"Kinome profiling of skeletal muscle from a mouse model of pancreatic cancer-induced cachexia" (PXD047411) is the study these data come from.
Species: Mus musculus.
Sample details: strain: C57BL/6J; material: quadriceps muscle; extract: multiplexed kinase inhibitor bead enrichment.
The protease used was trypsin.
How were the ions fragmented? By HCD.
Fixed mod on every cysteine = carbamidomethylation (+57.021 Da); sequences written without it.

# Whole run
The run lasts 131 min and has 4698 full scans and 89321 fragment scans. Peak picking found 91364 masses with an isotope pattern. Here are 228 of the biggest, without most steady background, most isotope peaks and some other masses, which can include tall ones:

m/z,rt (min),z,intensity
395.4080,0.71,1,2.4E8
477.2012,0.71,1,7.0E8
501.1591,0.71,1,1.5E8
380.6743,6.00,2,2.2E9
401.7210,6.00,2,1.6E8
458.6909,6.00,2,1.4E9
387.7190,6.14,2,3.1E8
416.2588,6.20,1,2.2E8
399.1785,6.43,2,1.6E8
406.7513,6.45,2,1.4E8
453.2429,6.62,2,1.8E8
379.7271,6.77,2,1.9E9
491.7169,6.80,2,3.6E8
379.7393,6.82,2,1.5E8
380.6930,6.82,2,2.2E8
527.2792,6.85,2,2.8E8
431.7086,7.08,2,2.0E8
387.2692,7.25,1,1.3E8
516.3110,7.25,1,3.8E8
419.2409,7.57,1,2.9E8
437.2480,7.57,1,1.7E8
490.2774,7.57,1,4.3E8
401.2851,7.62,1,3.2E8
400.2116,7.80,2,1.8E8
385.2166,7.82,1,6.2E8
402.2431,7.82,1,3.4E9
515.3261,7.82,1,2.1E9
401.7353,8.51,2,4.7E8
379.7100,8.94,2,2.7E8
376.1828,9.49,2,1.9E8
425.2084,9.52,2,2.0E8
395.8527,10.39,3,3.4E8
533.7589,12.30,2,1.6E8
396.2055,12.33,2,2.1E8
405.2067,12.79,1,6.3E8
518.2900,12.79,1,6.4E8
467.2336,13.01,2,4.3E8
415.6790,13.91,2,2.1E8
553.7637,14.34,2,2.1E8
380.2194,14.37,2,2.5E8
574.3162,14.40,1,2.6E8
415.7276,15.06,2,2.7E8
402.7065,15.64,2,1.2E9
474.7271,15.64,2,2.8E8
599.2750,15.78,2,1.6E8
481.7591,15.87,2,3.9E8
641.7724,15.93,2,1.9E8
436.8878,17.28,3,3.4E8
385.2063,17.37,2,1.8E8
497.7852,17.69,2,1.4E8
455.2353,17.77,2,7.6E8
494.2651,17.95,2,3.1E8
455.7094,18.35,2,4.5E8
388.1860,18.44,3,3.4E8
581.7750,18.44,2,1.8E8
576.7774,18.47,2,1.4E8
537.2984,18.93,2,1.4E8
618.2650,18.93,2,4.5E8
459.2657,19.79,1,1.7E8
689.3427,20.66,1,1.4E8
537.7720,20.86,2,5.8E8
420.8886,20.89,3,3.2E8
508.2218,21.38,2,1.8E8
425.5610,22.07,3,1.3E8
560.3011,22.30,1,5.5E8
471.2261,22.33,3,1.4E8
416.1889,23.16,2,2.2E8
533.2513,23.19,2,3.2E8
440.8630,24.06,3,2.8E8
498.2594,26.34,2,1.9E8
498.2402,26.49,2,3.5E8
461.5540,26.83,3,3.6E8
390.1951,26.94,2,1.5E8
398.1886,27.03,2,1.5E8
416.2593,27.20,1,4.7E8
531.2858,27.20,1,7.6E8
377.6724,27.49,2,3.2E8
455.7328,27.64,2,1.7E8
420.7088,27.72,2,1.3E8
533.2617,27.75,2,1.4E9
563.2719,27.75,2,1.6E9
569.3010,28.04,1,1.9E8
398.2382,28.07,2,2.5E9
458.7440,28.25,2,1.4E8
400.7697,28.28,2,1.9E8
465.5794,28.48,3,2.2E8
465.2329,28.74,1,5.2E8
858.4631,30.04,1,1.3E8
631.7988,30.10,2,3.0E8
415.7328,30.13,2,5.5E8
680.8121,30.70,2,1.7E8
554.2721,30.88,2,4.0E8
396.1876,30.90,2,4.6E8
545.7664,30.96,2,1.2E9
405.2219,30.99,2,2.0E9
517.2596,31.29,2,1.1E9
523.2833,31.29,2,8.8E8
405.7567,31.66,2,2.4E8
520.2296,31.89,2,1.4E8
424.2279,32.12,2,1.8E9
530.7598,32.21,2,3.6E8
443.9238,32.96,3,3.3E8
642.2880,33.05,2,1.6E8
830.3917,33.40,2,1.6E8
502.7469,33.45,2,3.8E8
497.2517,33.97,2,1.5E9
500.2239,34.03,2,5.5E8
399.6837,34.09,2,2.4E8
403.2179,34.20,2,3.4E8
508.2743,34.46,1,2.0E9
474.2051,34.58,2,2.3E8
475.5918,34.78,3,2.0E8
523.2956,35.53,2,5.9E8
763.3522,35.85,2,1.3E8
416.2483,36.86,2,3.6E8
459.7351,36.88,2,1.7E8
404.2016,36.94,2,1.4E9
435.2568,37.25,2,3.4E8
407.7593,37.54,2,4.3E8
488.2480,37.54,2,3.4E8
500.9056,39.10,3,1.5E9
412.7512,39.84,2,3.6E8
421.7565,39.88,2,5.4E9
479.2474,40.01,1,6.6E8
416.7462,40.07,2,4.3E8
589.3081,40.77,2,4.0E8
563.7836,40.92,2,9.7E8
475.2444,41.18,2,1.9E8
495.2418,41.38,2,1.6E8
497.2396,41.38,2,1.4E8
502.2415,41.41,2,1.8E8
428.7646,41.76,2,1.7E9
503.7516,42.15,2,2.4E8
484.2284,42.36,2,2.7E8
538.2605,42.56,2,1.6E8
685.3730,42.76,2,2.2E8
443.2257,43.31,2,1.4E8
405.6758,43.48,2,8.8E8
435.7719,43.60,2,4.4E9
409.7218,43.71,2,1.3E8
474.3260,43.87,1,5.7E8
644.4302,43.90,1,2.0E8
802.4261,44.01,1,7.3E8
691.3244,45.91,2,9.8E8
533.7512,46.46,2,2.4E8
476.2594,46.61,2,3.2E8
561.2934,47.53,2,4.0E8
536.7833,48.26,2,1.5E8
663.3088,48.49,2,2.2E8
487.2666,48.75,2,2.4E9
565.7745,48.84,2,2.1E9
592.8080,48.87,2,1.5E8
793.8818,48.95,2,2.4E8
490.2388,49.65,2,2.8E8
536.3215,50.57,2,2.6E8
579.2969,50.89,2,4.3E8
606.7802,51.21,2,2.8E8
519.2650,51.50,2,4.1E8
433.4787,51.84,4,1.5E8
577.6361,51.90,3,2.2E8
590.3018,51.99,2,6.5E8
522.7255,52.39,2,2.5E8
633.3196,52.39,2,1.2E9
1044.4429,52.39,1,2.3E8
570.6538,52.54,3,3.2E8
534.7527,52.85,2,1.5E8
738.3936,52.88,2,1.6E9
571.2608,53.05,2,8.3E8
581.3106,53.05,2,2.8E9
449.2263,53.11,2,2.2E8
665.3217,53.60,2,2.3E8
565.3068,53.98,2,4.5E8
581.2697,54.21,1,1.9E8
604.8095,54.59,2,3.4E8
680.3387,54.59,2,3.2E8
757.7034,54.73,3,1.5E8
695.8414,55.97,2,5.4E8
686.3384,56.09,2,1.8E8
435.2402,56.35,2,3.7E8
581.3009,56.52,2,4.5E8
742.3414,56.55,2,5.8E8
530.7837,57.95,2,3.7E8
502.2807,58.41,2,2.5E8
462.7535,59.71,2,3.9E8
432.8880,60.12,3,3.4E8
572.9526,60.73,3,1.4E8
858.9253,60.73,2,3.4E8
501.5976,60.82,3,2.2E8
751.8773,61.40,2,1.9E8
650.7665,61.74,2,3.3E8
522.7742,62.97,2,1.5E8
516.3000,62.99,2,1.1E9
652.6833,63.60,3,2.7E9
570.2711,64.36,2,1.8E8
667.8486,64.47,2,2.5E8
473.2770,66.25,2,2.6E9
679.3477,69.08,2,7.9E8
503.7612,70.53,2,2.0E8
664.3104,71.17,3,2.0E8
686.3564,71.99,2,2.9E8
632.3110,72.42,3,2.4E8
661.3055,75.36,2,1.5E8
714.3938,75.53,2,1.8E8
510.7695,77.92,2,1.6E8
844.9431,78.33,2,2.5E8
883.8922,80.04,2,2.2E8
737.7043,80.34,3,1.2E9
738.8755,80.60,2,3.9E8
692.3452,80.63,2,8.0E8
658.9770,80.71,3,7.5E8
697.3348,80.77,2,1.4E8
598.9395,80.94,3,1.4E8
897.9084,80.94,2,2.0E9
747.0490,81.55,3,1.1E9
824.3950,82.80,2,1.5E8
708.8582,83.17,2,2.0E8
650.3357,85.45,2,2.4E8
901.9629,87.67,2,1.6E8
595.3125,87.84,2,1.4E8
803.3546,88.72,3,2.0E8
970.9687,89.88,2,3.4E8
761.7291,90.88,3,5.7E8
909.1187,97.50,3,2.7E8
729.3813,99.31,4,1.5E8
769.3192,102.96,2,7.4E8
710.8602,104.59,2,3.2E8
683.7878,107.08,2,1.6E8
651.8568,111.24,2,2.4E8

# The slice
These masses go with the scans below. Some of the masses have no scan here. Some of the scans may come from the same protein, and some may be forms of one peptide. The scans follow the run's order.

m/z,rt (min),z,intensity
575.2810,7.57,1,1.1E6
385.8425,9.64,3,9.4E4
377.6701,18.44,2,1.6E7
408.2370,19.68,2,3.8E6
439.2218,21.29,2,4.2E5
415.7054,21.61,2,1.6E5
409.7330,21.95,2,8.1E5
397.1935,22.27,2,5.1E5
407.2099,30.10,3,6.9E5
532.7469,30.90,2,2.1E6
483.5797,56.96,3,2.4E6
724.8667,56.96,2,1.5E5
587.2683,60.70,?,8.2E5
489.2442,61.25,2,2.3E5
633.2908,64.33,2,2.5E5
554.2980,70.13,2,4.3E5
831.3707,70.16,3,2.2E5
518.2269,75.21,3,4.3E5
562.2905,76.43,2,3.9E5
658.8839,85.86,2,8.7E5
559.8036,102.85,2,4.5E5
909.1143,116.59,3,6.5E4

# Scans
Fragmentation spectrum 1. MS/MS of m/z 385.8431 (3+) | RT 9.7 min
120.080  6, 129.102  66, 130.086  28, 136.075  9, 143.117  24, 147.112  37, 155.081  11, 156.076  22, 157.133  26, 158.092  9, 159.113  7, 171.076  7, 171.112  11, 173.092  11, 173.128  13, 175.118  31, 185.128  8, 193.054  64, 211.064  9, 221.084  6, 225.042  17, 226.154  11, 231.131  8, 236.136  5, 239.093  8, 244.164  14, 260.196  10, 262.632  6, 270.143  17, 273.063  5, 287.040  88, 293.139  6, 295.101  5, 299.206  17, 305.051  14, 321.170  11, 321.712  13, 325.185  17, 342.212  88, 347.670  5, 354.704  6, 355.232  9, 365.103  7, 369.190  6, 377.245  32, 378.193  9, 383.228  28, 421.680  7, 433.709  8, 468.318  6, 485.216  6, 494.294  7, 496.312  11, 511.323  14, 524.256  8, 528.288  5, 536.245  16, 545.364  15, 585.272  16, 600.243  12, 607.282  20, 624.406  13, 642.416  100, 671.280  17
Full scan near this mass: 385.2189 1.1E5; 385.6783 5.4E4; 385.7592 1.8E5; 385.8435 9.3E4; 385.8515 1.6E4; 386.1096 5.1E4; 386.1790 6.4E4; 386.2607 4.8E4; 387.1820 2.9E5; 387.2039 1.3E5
Identified fragments: 175.118 = y1+, 524.256 = y4+, 262.632 = y4++, 421.680 = y7++, 185.128 = b2+, 158.092 = y1-NH3+, 369.190 = y3-H2O+, 157.133 = a2+
Possible sequences:
* ALESCAHPDR, weak, 45%

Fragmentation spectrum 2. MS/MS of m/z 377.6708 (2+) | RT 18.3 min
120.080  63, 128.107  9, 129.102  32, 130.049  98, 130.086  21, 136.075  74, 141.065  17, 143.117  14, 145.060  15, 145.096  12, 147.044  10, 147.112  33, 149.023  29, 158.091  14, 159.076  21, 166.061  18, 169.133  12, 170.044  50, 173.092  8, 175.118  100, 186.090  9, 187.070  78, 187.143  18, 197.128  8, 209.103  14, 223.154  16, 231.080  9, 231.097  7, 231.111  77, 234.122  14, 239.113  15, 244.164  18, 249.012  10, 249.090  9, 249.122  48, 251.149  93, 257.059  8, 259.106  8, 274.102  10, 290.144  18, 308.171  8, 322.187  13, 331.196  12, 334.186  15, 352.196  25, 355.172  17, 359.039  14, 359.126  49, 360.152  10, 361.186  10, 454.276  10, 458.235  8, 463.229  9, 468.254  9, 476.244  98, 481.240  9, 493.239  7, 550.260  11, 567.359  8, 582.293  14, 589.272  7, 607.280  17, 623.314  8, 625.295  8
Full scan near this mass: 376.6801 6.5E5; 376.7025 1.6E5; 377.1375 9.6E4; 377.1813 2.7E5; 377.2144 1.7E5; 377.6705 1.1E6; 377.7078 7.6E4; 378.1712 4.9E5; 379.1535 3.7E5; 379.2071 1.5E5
Identified fragments: none
Possible sequences: unknown

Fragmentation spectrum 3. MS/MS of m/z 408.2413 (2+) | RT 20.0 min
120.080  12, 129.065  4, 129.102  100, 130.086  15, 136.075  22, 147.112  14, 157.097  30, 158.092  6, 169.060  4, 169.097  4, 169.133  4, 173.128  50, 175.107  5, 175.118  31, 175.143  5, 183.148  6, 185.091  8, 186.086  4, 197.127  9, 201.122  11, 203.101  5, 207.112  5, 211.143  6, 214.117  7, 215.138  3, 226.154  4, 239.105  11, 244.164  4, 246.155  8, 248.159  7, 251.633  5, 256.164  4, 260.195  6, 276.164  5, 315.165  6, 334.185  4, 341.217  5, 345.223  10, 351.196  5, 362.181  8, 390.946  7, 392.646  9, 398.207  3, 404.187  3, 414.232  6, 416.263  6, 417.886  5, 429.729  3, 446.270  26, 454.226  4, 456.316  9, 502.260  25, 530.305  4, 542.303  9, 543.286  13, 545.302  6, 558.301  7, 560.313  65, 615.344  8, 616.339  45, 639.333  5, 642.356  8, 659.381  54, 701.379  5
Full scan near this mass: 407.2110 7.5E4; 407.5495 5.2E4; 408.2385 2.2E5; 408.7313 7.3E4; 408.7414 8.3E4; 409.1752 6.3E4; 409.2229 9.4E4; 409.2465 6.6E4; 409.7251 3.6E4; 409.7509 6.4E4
Identified fragments: 175.118 = y1+, 246.155 = y2+, 345.223 = y3+, 446.270 = y4+, 560.313 = y5+, 659.381 = y6+, 157.097 = b2+, 256.164 = b3+, 158.092 = y1-NH3+, 542.303 = y5-H2O+, 543.286 = y5-NH3+, 642.356 = y6-NH3+, 454.226 = b5-NH3+, 129.102 = a2+, 173.128 = int TV-CO, 201.122 = int TV, 214.117 = int VN, 315.165 = int VNT, 414.232 = int VVNT
Possible sequences:
* GVVNTVAR, very strong, 99%

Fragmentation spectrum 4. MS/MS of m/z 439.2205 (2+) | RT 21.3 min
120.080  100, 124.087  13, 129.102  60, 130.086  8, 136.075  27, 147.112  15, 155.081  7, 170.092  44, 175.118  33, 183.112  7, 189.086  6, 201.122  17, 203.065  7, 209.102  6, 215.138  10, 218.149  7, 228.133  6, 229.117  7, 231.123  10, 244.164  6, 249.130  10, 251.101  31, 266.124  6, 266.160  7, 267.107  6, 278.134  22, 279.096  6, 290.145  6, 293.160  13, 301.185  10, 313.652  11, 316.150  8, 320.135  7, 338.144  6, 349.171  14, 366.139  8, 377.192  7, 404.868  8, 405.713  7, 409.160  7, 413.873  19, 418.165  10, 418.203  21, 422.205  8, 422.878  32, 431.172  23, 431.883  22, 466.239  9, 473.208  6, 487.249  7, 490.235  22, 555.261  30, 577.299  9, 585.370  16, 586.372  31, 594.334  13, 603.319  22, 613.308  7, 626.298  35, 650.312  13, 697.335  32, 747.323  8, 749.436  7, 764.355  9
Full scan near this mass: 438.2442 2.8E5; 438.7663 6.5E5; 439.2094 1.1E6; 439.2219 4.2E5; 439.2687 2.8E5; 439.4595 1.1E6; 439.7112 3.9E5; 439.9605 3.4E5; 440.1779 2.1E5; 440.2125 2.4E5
Identified fragments: 147.112 = y1+, 244.164 = y2+, 301.185 = y3+, 487.249 = y5+, 650.312 = y6+, 764.355 = y7+, 228.133 = b2+, 129.102 = y1-H2O+, 130.086 = y1-NH3+, 747.323 = y7-NH3+, 136.075 = Imm-Y
Possible sequences:
* LNYGEGPK, strong, 90%

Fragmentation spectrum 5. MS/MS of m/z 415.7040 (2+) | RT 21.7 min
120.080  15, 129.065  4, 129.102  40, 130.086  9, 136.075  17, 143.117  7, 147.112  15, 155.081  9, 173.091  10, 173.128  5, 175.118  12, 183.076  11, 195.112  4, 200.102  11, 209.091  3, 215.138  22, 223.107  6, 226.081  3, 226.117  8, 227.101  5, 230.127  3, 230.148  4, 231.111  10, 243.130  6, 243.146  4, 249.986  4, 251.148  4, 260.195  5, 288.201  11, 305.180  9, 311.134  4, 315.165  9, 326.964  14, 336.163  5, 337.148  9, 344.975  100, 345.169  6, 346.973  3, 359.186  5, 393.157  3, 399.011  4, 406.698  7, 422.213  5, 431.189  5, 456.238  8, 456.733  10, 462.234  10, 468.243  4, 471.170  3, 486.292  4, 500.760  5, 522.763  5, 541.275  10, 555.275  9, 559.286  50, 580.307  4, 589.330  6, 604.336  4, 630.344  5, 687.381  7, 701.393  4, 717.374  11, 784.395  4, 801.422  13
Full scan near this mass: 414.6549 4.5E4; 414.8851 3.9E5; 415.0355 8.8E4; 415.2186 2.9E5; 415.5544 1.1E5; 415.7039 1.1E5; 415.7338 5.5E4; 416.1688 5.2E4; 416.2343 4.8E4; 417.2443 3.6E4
Identified fragments: 147.112 = y1+, 305.180 = y3+, 468.243 = y4+, 555.275 = y5+, 129.102 = y1-H2O+, 130.086 = y1-NH3+, 230.148 = y2-H2O+, 226.117 = y4-NH3++, 406.698 = precursor-H2O++, 120.080 = Imm-F, 136.075 = Imm-Y
Possible sequences:
* QFSYGTK, moderate, 65%

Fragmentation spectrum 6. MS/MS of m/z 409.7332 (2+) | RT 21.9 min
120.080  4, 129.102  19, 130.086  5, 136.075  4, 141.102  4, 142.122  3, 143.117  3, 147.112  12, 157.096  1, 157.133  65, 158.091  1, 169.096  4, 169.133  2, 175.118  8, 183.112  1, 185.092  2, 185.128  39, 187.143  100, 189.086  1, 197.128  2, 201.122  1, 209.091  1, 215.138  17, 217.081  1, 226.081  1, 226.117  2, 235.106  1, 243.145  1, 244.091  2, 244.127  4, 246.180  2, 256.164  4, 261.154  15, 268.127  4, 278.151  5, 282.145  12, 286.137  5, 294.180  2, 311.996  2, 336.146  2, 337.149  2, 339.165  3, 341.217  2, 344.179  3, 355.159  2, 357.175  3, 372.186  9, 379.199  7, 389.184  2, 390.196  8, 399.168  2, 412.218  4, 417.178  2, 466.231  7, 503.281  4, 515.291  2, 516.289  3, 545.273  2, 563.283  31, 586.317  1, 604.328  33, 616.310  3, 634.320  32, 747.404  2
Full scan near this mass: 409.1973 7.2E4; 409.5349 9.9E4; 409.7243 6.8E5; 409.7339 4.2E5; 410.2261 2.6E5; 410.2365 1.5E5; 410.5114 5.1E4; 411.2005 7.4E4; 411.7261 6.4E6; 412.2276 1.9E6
Identified fragments: 147.112 = y1+, 261.154 = y2+, 503.281 = y4+, 604.328 = y5+, 215.138 = b2+, 129.102 = y1-H2O+, 130.086 = y1-NH3+, 243.145 = y2-H2O+, 244.127 = y2-NH3+, 586.317 = y5-H2O+, 197.128 = b2-H2O+, 187.143 = a2+, 339.165 = int ELN-H2O, 344.179 = int LTE, 357.175 = int ELN
Possible sequences:
* TLTELNK, weak, 45%
* TLTLENK, very weak, 5%
These differ by one swap of neighbours.

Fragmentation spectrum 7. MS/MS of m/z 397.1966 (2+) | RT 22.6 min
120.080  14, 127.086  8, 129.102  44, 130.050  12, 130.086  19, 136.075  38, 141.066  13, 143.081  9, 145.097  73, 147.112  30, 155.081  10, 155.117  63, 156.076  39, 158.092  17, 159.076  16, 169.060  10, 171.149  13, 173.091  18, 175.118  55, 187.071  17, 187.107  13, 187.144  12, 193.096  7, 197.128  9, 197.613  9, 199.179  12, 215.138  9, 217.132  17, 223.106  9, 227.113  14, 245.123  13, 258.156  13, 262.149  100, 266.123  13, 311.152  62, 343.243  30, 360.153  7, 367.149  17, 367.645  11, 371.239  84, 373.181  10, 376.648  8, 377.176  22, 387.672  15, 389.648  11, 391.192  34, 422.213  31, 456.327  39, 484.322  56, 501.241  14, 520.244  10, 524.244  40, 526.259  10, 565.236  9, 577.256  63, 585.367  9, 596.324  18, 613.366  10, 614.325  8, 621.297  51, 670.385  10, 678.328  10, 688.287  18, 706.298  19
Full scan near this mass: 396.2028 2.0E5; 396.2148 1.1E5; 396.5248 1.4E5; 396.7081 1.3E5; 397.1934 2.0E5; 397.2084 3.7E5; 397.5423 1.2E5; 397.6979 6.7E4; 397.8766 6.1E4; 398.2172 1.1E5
Identified fragments: 175.118 = y1+, 262.149 = y2+, 377.176 = y3+, 524.244 = y4+, 621.297 = y5+, 311.152 = y5++, 173.091 = b2+, 158.092 = y1-NH3+, 245.123 = y2-NH3+, 360.153 = y3-NH3+, 155.081 = b2-H2O+, 145.097 = a2+, 120.080 = Imm-F
Possible sequences:
* TAPFDSR, strong, 90%

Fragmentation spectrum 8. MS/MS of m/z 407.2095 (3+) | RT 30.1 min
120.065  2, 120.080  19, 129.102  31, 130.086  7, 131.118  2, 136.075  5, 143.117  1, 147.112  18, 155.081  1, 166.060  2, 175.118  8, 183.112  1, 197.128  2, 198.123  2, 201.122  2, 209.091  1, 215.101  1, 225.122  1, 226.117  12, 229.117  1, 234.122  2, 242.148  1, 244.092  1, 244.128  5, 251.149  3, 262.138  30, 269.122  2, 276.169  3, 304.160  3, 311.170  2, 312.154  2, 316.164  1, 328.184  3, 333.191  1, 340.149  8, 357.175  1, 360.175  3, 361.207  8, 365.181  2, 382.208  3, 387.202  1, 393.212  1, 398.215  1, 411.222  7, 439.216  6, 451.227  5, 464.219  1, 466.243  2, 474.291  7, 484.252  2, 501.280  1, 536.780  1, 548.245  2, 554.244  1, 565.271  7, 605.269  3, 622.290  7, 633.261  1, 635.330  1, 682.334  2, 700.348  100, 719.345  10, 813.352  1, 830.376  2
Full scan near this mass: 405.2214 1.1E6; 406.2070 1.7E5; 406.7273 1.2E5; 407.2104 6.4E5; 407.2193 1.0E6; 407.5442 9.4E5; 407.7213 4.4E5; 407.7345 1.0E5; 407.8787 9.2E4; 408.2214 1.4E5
Identified fragments: 175.118 = y1+, 304.160 = y2+, 451.227 = y3+, 226.117 = y3++, 565.271 = y4+, 622.290 = y5+, 719.345 = y6+, 360.175 = y6++, 536.780 = y9++, 276.169 = b2+, 501.280 = b4+, 328.184 = b6++, 548.245 = y4-NH3+, 605.269 = y5-NH3+, 830.376 = y7-NH3+, 464.219 = y8-NH3++, 484.252 = b4-NH3+, 269.122 = int PGN, 120.080 = Imm-F
Possible sequences:
* FKPQPGNFER, very strong, 99%

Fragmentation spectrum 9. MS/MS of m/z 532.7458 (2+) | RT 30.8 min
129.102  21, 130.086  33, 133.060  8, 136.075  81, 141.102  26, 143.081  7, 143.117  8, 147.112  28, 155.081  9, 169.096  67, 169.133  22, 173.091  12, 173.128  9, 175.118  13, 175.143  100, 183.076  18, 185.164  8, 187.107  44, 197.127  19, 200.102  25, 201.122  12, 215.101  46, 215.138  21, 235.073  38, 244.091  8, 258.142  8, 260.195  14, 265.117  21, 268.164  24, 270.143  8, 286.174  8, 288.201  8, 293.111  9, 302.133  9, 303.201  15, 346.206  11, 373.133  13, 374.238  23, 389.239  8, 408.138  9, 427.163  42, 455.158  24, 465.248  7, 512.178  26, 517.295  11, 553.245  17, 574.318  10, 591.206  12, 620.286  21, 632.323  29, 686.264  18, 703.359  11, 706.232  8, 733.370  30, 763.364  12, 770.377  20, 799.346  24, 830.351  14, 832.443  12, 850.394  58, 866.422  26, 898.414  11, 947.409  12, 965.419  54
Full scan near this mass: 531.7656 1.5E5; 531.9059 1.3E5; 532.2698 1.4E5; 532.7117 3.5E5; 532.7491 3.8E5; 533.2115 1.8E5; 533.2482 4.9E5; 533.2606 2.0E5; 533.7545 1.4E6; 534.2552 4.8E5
Identified fragments: 147.112 = y1+, 260.195 = y2+, 850.394 = y7+, 965.419 = y8+, 215.101 = b2+, 129.102 = y1-H2O+, 130.086 = y1-NH3+, 947.409 = y8-H2O+, 187.107 = a2+
Possible sequences:
* VDTMDQDIK, moderate, 65%

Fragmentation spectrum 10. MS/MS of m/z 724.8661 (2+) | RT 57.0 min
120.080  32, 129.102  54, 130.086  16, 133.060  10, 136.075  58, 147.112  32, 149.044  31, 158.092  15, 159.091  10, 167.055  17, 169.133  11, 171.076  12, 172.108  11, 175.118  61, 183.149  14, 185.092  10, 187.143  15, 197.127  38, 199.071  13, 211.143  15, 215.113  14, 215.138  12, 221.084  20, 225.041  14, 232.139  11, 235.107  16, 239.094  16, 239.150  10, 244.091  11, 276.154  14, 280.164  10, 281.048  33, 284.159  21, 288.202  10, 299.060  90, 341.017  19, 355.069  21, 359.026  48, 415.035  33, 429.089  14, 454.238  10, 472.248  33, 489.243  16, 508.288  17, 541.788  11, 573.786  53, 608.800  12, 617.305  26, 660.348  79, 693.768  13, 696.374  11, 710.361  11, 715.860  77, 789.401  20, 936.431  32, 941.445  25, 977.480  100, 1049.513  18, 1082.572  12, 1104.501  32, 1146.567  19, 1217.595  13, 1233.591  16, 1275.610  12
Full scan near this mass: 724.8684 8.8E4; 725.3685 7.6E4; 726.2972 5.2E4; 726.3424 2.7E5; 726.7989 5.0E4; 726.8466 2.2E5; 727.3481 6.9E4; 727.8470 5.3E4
Identified fragments: 175.118 = y1+, 232.139 = y2+, 508.288 = y4+, 977.480 = y8+, 489.243 = y8++, 660.348 = y11++, 472.248 = b4+, 941.445 = b8+, 1104.501 = b9+, 1217.595 = b10+, 158.092 = y1-NH3+, 215.113 = y2-NH3+, 199.071 = b2-H2O+, 454.238 = b4-H2O+, 715.860 = precursor-H2O++, 136.075 = Imm-Y, 159.091 = Imm-W
Possible sequences:
* ESVRPGWEYLGR, very strong, 99%

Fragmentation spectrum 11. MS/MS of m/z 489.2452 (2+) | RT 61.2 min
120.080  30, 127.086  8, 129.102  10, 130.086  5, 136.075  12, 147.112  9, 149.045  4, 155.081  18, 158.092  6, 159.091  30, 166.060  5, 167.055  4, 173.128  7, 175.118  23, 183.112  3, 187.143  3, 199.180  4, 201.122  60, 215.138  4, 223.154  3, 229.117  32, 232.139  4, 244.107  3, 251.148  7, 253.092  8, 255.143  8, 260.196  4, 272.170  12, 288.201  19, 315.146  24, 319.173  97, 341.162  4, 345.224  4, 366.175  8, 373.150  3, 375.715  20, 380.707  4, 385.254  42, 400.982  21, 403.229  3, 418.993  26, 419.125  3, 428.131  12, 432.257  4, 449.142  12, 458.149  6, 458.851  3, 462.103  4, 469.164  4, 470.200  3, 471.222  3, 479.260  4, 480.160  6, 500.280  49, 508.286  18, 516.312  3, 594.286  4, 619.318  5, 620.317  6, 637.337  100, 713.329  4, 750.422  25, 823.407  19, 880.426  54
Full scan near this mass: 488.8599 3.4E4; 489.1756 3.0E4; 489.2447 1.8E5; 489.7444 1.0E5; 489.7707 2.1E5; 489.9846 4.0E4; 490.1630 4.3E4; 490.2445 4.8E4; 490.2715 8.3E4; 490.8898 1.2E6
Compared with scan 10, this peptide measures about 471.24 Da lighter. The peaks in common include that scan's y1+, y2+ and y4+. Moved by the same mass: scan 10's b8+ to 470.200 (b4+ here).
Identified fragments: 175.118 = y1+, 232.139 = y2+, 345.224 = y3+, 508.286 = y4+, 637.337 = y5+, 319.173 = y5++, 823.407 = y6+, 880.426 = y7+, 155.081 = b2+, 341.162 = b3+, 470.200 = b4+, 158.092 = y1-NH3+, 619.318 = y5-H2O+, 127.086 = a2+, 244.107 = int GW, 373.150 = int GWE, 136.075 = Imm-Y, 159.091 = Imm-W
Possible sequences:
* PGWEYLGR, very strong, 99%

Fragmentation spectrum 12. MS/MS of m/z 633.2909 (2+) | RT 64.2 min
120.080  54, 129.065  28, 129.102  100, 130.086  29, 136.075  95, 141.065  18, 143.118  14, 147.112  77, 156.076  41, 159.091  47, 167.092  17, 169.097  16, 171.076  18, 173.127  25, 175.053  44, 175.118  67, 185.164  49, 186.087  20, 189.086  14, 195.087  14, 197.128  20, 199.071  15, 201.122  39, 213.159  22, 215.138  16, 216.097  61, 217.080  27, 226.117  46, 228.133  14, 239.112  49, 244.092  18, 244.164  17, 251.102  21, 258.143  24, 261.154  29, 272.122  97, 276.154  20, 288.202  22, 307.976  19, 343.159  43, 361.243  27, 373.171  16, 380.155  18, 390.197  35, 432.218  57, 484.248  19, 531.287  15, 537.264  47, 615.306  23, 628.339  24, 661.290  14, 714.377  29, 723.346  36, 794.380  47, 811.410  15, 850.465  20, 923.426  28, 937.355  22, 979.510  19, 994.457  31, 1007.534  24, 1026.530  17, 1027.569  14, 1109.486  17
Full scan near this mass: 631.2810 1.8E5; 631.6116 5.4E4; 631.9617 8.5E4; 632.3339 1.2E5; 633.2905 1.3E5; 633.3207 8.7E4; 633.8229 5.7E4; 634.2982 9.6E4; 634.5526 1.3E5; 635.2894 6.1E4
Identified fragments: 147.112 = y1+, 276.154 = y2+, 390.197 = y3+, 537.264 = y4+, 723.346 = y5+, 794.380 = y6+, 923.426 = y7+, 994.457 = y8+, 1109.486 = y9+, 129.102 = y1-H2O+, 130.086 = y1-NH3+, 258.143 = y2-H2O+, 373.171 = y3-NH3+, 272.122 = int AEA, 120.080 = Imm-F, 159.091 = Imm-W
Possible sequences:
* RDAEAWFNEK, strong, 90%

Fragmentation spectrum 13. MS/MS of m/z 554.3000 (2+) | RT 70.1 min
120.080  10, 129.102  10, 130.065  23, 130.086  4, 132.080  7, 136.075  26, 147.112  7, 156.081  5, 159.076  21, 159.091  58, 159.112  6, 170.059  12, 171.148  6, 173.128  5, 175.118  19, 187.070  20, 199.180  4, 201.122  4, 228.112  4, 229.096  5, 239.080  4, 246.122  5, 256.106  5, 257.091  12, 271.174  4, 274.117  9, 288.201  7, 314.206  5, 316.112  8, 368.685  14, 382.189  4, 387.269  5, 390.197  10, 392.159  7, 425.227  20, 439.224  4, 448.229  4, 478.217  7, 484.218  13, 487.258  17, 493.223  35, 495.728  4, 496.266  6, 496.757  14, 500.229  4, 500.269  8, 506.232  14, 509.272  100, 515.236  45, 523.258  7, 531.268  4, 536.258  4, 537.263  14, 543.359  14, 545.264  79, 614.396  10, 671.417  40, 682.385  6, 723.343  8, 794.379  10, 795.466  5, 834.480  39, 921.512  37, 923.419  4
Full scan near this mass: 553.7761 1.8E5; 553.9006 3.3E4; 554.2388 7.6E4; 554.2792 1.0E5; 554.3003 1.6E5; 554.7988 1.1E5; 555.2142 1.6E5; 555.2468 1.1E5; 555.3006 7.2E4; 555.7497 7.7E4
Identified fragments: 175.118 = y1+, 288.201 = y2+, 387.269 = y3+, 543.359 = y5+, 614.396 = y6+, 671.417 = y7+, 834.480 = y8+, 921.512 = y9+, 274.117 = b2+, 271.174 = y2-NH3+, 256.106 = b2-H2O+, 246.122 = a2+, 136.075 = Imm-Y, 159.091 = Imm-W
Possible sequences:
* WSYGAGVVLR, very strong, 99%

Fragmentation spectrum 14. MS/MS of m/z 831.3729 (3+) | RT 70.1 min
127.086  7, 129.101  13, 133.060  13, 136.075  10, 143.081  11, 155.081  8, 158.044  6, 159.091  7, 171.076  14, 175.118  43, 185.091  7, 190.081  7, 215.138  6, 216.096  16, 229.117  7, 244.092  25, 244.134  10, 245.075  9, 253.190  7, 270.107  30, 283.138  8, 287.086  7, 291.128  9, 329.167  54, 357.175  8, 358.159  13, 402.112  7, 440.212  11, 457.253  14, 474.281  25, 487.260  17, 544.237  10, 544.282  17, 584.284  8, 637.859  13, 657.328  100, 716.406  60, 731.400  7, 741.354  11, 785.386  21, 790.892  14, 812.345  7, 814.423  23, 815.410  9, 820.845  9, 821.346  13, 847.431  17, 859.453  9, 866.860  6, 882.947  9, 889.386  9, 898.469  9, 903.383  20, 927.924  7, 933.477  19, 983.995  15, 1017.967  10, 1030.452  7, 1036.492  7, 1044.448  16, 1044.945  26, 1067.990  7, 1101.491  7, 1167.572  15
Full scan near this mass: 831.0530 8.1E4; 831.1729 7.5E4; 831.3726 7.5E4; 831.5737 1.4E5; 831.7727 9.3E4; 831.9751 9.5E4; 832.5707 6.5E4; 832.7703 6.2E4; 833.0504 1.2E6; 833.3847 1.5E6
Identified fragments: 175.118 = y1+, 731.400 = y6+, 859.453 = y7+, 1067.990 = y17++, 244.092 = b2+, 357.175 = b3+, 440.212 = b4-H2O+, 216.096 = a2+, 136.075 = Imm-Y
Possible sequences:
* NELTYQM(ox)EQDHNLQSVLQER via the M+1 peak, very weak, 20%
* NELTYQM(ox)EQDHN(deam)LQSVLQER, very weak, 20%
* NELTYQM(ox)EQ(deam)DHNLQSVLQER, very weak, 10%
* NELTYQ(deam)M(ox)EQDHNLQSVLQER, very weak, 5%

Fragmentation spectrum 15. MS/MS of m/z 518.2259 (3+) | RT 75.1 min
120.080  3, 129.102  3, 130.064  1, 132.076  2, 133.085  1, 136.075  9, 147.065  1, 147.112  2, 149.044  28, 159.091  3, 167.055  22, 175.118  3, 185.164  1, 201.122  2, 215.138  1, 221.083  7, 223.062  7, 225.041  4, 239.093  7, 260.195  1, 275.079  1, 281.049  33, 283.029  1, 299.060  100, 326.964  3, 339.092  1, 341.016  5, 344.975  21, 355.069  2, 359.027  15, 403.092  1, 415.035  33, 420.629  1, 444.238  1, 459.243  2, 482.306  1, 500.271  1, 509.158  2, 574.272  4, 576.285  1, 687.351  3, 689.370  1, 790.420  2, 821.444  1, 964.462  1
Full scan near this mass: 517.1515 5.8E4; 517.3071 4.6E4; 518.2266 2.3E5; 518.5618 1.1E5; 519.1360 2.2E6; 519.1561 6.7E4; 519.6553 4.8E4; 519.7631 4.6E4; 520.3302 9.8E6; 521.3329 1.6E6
Identified fragments: 175.118 = y1+, 459.243 = y3+, 574.272 = y4+, 687.351 = y5+, 964.462 = y7+, 275.079 = b2+, 120.080 = Imm-F, 136.075 = Imm-Y, 159.091 = Imm-W
Possible sequences:
* NCWQNYLDFHR, strong, 90%

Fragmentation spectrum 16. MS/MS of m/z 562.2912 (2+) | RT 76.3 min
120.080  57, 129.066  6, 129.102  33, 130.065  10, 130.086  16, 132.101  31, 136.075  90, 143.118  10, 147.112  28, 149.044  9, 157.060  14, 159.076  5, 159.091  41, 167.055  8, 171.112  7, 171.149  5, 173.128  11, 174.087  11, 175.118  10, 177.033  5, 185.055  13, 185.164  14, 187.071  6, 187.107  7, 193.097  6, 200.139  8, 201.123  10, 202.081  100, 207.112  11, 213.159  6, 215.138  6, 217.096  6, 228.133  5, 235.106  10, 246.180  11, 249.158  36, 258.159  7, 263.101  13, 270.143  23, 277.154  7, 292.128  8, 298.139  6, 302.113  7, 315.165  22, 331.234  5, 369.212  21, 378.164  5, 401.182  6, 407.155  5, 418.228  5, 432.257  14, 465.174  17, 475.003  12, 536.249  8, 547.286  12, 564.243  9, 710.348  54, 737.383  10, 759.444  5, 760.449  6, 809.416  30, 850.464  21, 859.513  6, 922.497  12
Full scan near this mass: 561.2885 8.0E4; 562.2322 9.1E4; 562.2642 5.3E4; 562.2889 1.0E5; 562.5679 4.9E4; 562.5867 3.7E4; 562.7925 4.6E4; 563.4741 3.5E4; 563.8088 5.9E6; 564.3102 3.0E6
Identified fragments: 147.112 = y1+, 246.180 = y2+, 432.257 = y3+, 547.286 = y4+, 710.348 = y5+, 809.416 = y6+, 922.497 = y7+, 202.081 = b2+, 315.165 = b3+, 129.102 = y1-H2O+, 130.086 = y1-NH3+, 185.055 = b2-NH3+, 298.139 = b3-NH3+, 174.087 = a2+, 185.164 = int LV-CO, 200.139 = int NL-CO, 213.159 = int LV, 228.133 = int NL, 302.113 = int DW, 378.164 = int VYD, 401.182 = int DWV, 465.174 = int YDW, 564.243 = int VYDW, 136.075 = Imm-Y, 159.091 = Imm-W
Possible sequences:
* SNLVYDWVK, very strong, 99%

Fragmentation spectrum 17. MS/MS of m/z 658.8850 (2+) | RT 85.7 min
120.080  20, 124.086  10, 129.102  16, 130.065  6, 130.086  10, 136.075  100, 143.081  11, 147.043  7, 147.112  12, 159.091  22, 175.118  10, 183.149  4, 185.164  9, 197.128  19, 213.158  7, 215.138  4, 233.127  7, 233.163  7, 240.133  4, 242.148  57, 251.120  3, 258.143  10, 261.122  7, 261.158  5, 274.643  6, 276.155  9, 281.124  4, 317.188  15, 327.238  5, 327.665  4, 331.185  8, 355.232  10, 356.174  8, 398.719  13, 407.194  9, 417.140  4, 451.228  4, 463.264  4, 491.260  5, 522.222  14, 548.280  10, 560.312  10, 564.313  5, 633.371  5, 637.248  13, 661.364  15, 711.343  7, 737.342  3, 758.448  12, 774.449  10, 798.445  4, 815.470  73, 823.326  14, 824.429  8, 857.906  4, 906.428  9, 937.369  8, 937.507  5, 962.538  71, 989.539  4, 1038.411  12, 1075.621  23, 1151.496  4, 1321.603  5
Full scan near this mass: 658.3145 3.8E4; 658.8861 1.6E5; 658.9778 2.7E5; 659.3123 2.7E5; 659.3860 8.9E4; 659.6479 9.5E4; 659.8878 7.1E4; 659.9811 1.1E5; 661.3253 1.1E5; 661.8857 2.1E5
Identified fragments: 175.118 = y1+, 560.312 = y5+, 758.448 = y7+, 815.470 = y8+, 962.538 = y9+, 1075.621 = y10+, 143.081 = b2+, 242.148 = b3+, 355.232 = b4+, 798.445 = y8-NH3+, 327.238 = a4+, 120.080 = Imm-F
Possible sequences:
* AAVLFGVVNTVAR, very strong, 99%

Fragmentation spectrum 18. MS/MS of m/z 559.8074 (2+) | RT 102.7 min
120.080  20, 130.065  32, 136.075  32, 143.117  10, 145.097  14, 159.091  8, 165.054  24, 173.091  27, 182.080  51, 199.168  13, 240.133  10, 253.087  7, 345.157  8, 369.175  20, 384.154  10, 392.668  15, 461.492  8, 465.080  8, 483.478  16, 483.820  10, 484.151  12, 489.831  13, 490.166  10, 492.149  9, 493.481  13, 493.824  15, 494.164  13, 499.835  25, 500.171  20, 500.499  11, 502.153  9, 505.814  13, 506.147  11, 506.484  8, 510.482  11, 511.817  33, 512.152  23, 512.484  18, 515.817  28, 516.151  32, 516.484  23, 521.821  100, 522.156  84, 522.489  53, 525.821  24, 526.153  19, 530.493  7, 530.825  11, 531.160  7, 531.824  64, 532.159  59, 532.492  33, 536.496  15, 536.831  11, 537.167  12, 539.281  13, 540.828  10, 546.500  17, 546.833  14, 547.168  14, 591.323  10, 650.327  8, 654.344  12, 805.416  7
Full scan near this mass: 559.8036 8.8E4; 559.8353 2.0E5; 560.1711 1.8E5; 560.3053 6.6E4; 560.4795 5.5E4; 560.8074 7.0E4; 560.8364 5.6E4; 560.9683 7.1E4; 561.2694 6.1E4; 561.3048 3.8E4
Identified fragments: 182.080 = y1+, 173.091 = b2+, 654.344 = b7+, 145.097 = a2+, 136.075 = Imm-Y
Possible sequences:
* TALPAAELGLY, weak, 55%

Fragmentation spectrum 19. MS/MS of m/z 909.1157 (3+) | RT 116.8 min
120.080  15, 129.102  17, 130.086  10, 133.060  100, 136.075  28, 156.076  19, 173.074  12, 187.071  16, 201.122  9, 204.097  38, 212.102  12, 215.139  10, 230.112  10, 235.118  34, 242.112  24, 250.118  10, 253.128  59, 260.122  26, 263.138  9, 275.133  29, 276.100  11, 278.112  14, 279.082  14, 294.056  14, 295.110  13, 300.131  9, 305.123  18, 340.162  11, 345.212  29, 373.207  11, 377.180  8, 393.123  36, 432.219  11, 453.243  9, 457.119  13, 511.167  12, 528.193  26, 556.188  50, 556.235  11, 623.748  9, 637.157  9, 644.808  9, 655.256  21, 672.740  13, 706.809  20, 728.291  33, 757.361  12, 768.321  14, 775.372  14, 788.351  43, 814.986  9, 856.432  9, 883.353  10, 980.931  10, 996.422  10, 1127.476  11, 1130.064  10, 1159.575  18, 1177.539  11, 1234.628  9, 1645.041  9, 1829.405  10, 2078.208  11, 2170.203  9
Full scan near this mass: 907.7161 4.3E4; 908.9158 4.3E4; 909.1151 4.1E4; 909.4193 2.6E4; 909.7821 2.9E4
Identified fragments: none
Possible sequences: unidentified

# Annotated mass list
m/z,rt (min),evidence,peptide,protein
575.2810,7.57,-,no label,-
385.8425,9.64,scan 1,ALESCAHPDR (only a guess),"Hhatl, if the peptide is right"
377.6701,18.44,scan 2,no label,-
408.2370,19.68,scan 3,GVVNTVAR,Hhatl
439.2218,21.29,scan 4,LNYGEGPK,Samm50
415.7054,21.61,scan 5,QFSYGTK (uncertain),"Samm50, if the peptide is right"
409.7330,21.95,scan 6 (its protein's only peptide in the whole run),TLTELNK (only a guess),"Snap23, if the peptide is right (rests on one peptide)"
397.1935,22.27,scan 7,TAPFDSR,Cox6b1
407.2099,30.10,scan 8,FKPQPGNFER,Samm50
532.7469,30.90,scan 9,VDTMDQDIK (uncertain),-
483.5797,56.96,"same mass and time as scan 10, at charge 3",ESVRPGWEYLGR,Hhatl
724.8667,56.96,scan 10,ESVRPGWEYLGR,Hhatl
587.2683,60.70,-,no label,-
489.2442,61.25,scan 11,PGWEYLGR,Hhatl
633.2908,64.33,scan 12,RDAEAWFNEK,-
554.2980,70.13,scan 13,WSYGAGVVLR,Samm50
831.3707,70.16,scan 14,NELTYQM(ox)EQDHNLQSVLQER via the M+1 peak (only a guess),"Dhx9, if the peptide is right"
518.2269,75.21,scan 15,NCWQNYLDFHR,Cox6b1
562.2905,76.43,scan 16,SNLVYDWVK,Hhatl
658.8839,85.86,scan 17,AAVLFGVVNTVAR,Hhatl
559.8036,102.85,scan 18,TALPAAELGLY (uncertain),"Hhatl, if the peptide is right"
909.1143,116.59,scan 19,no label,-

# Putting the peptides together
- Scans 3, 10, 11, 16 and 17: 5 peptides of Protein-cysteine N-palmitoyltransferase HHAT-like protein (Hhatl, Q9D1G3). These scans cover residues 45-56 and 293-314 of its 503 residues. Scans 1 and 18 may belong here too.
- Scans 4, 8 and 13: 3 peptides of Sorting and assembly machinery component 50 homolog (Samm50, Q8BGH2). These scans cover residues 177-186, 405-412 and 424-433 of its 469 residues. Scan 5 may belong here too.
- Scans 7 and 15: 2 peptides of Cytochrome c oxidase subunit 6B1 (Cox6b1, P56391). These scans cover residues 14-20 and 29-39 of its 86 residues.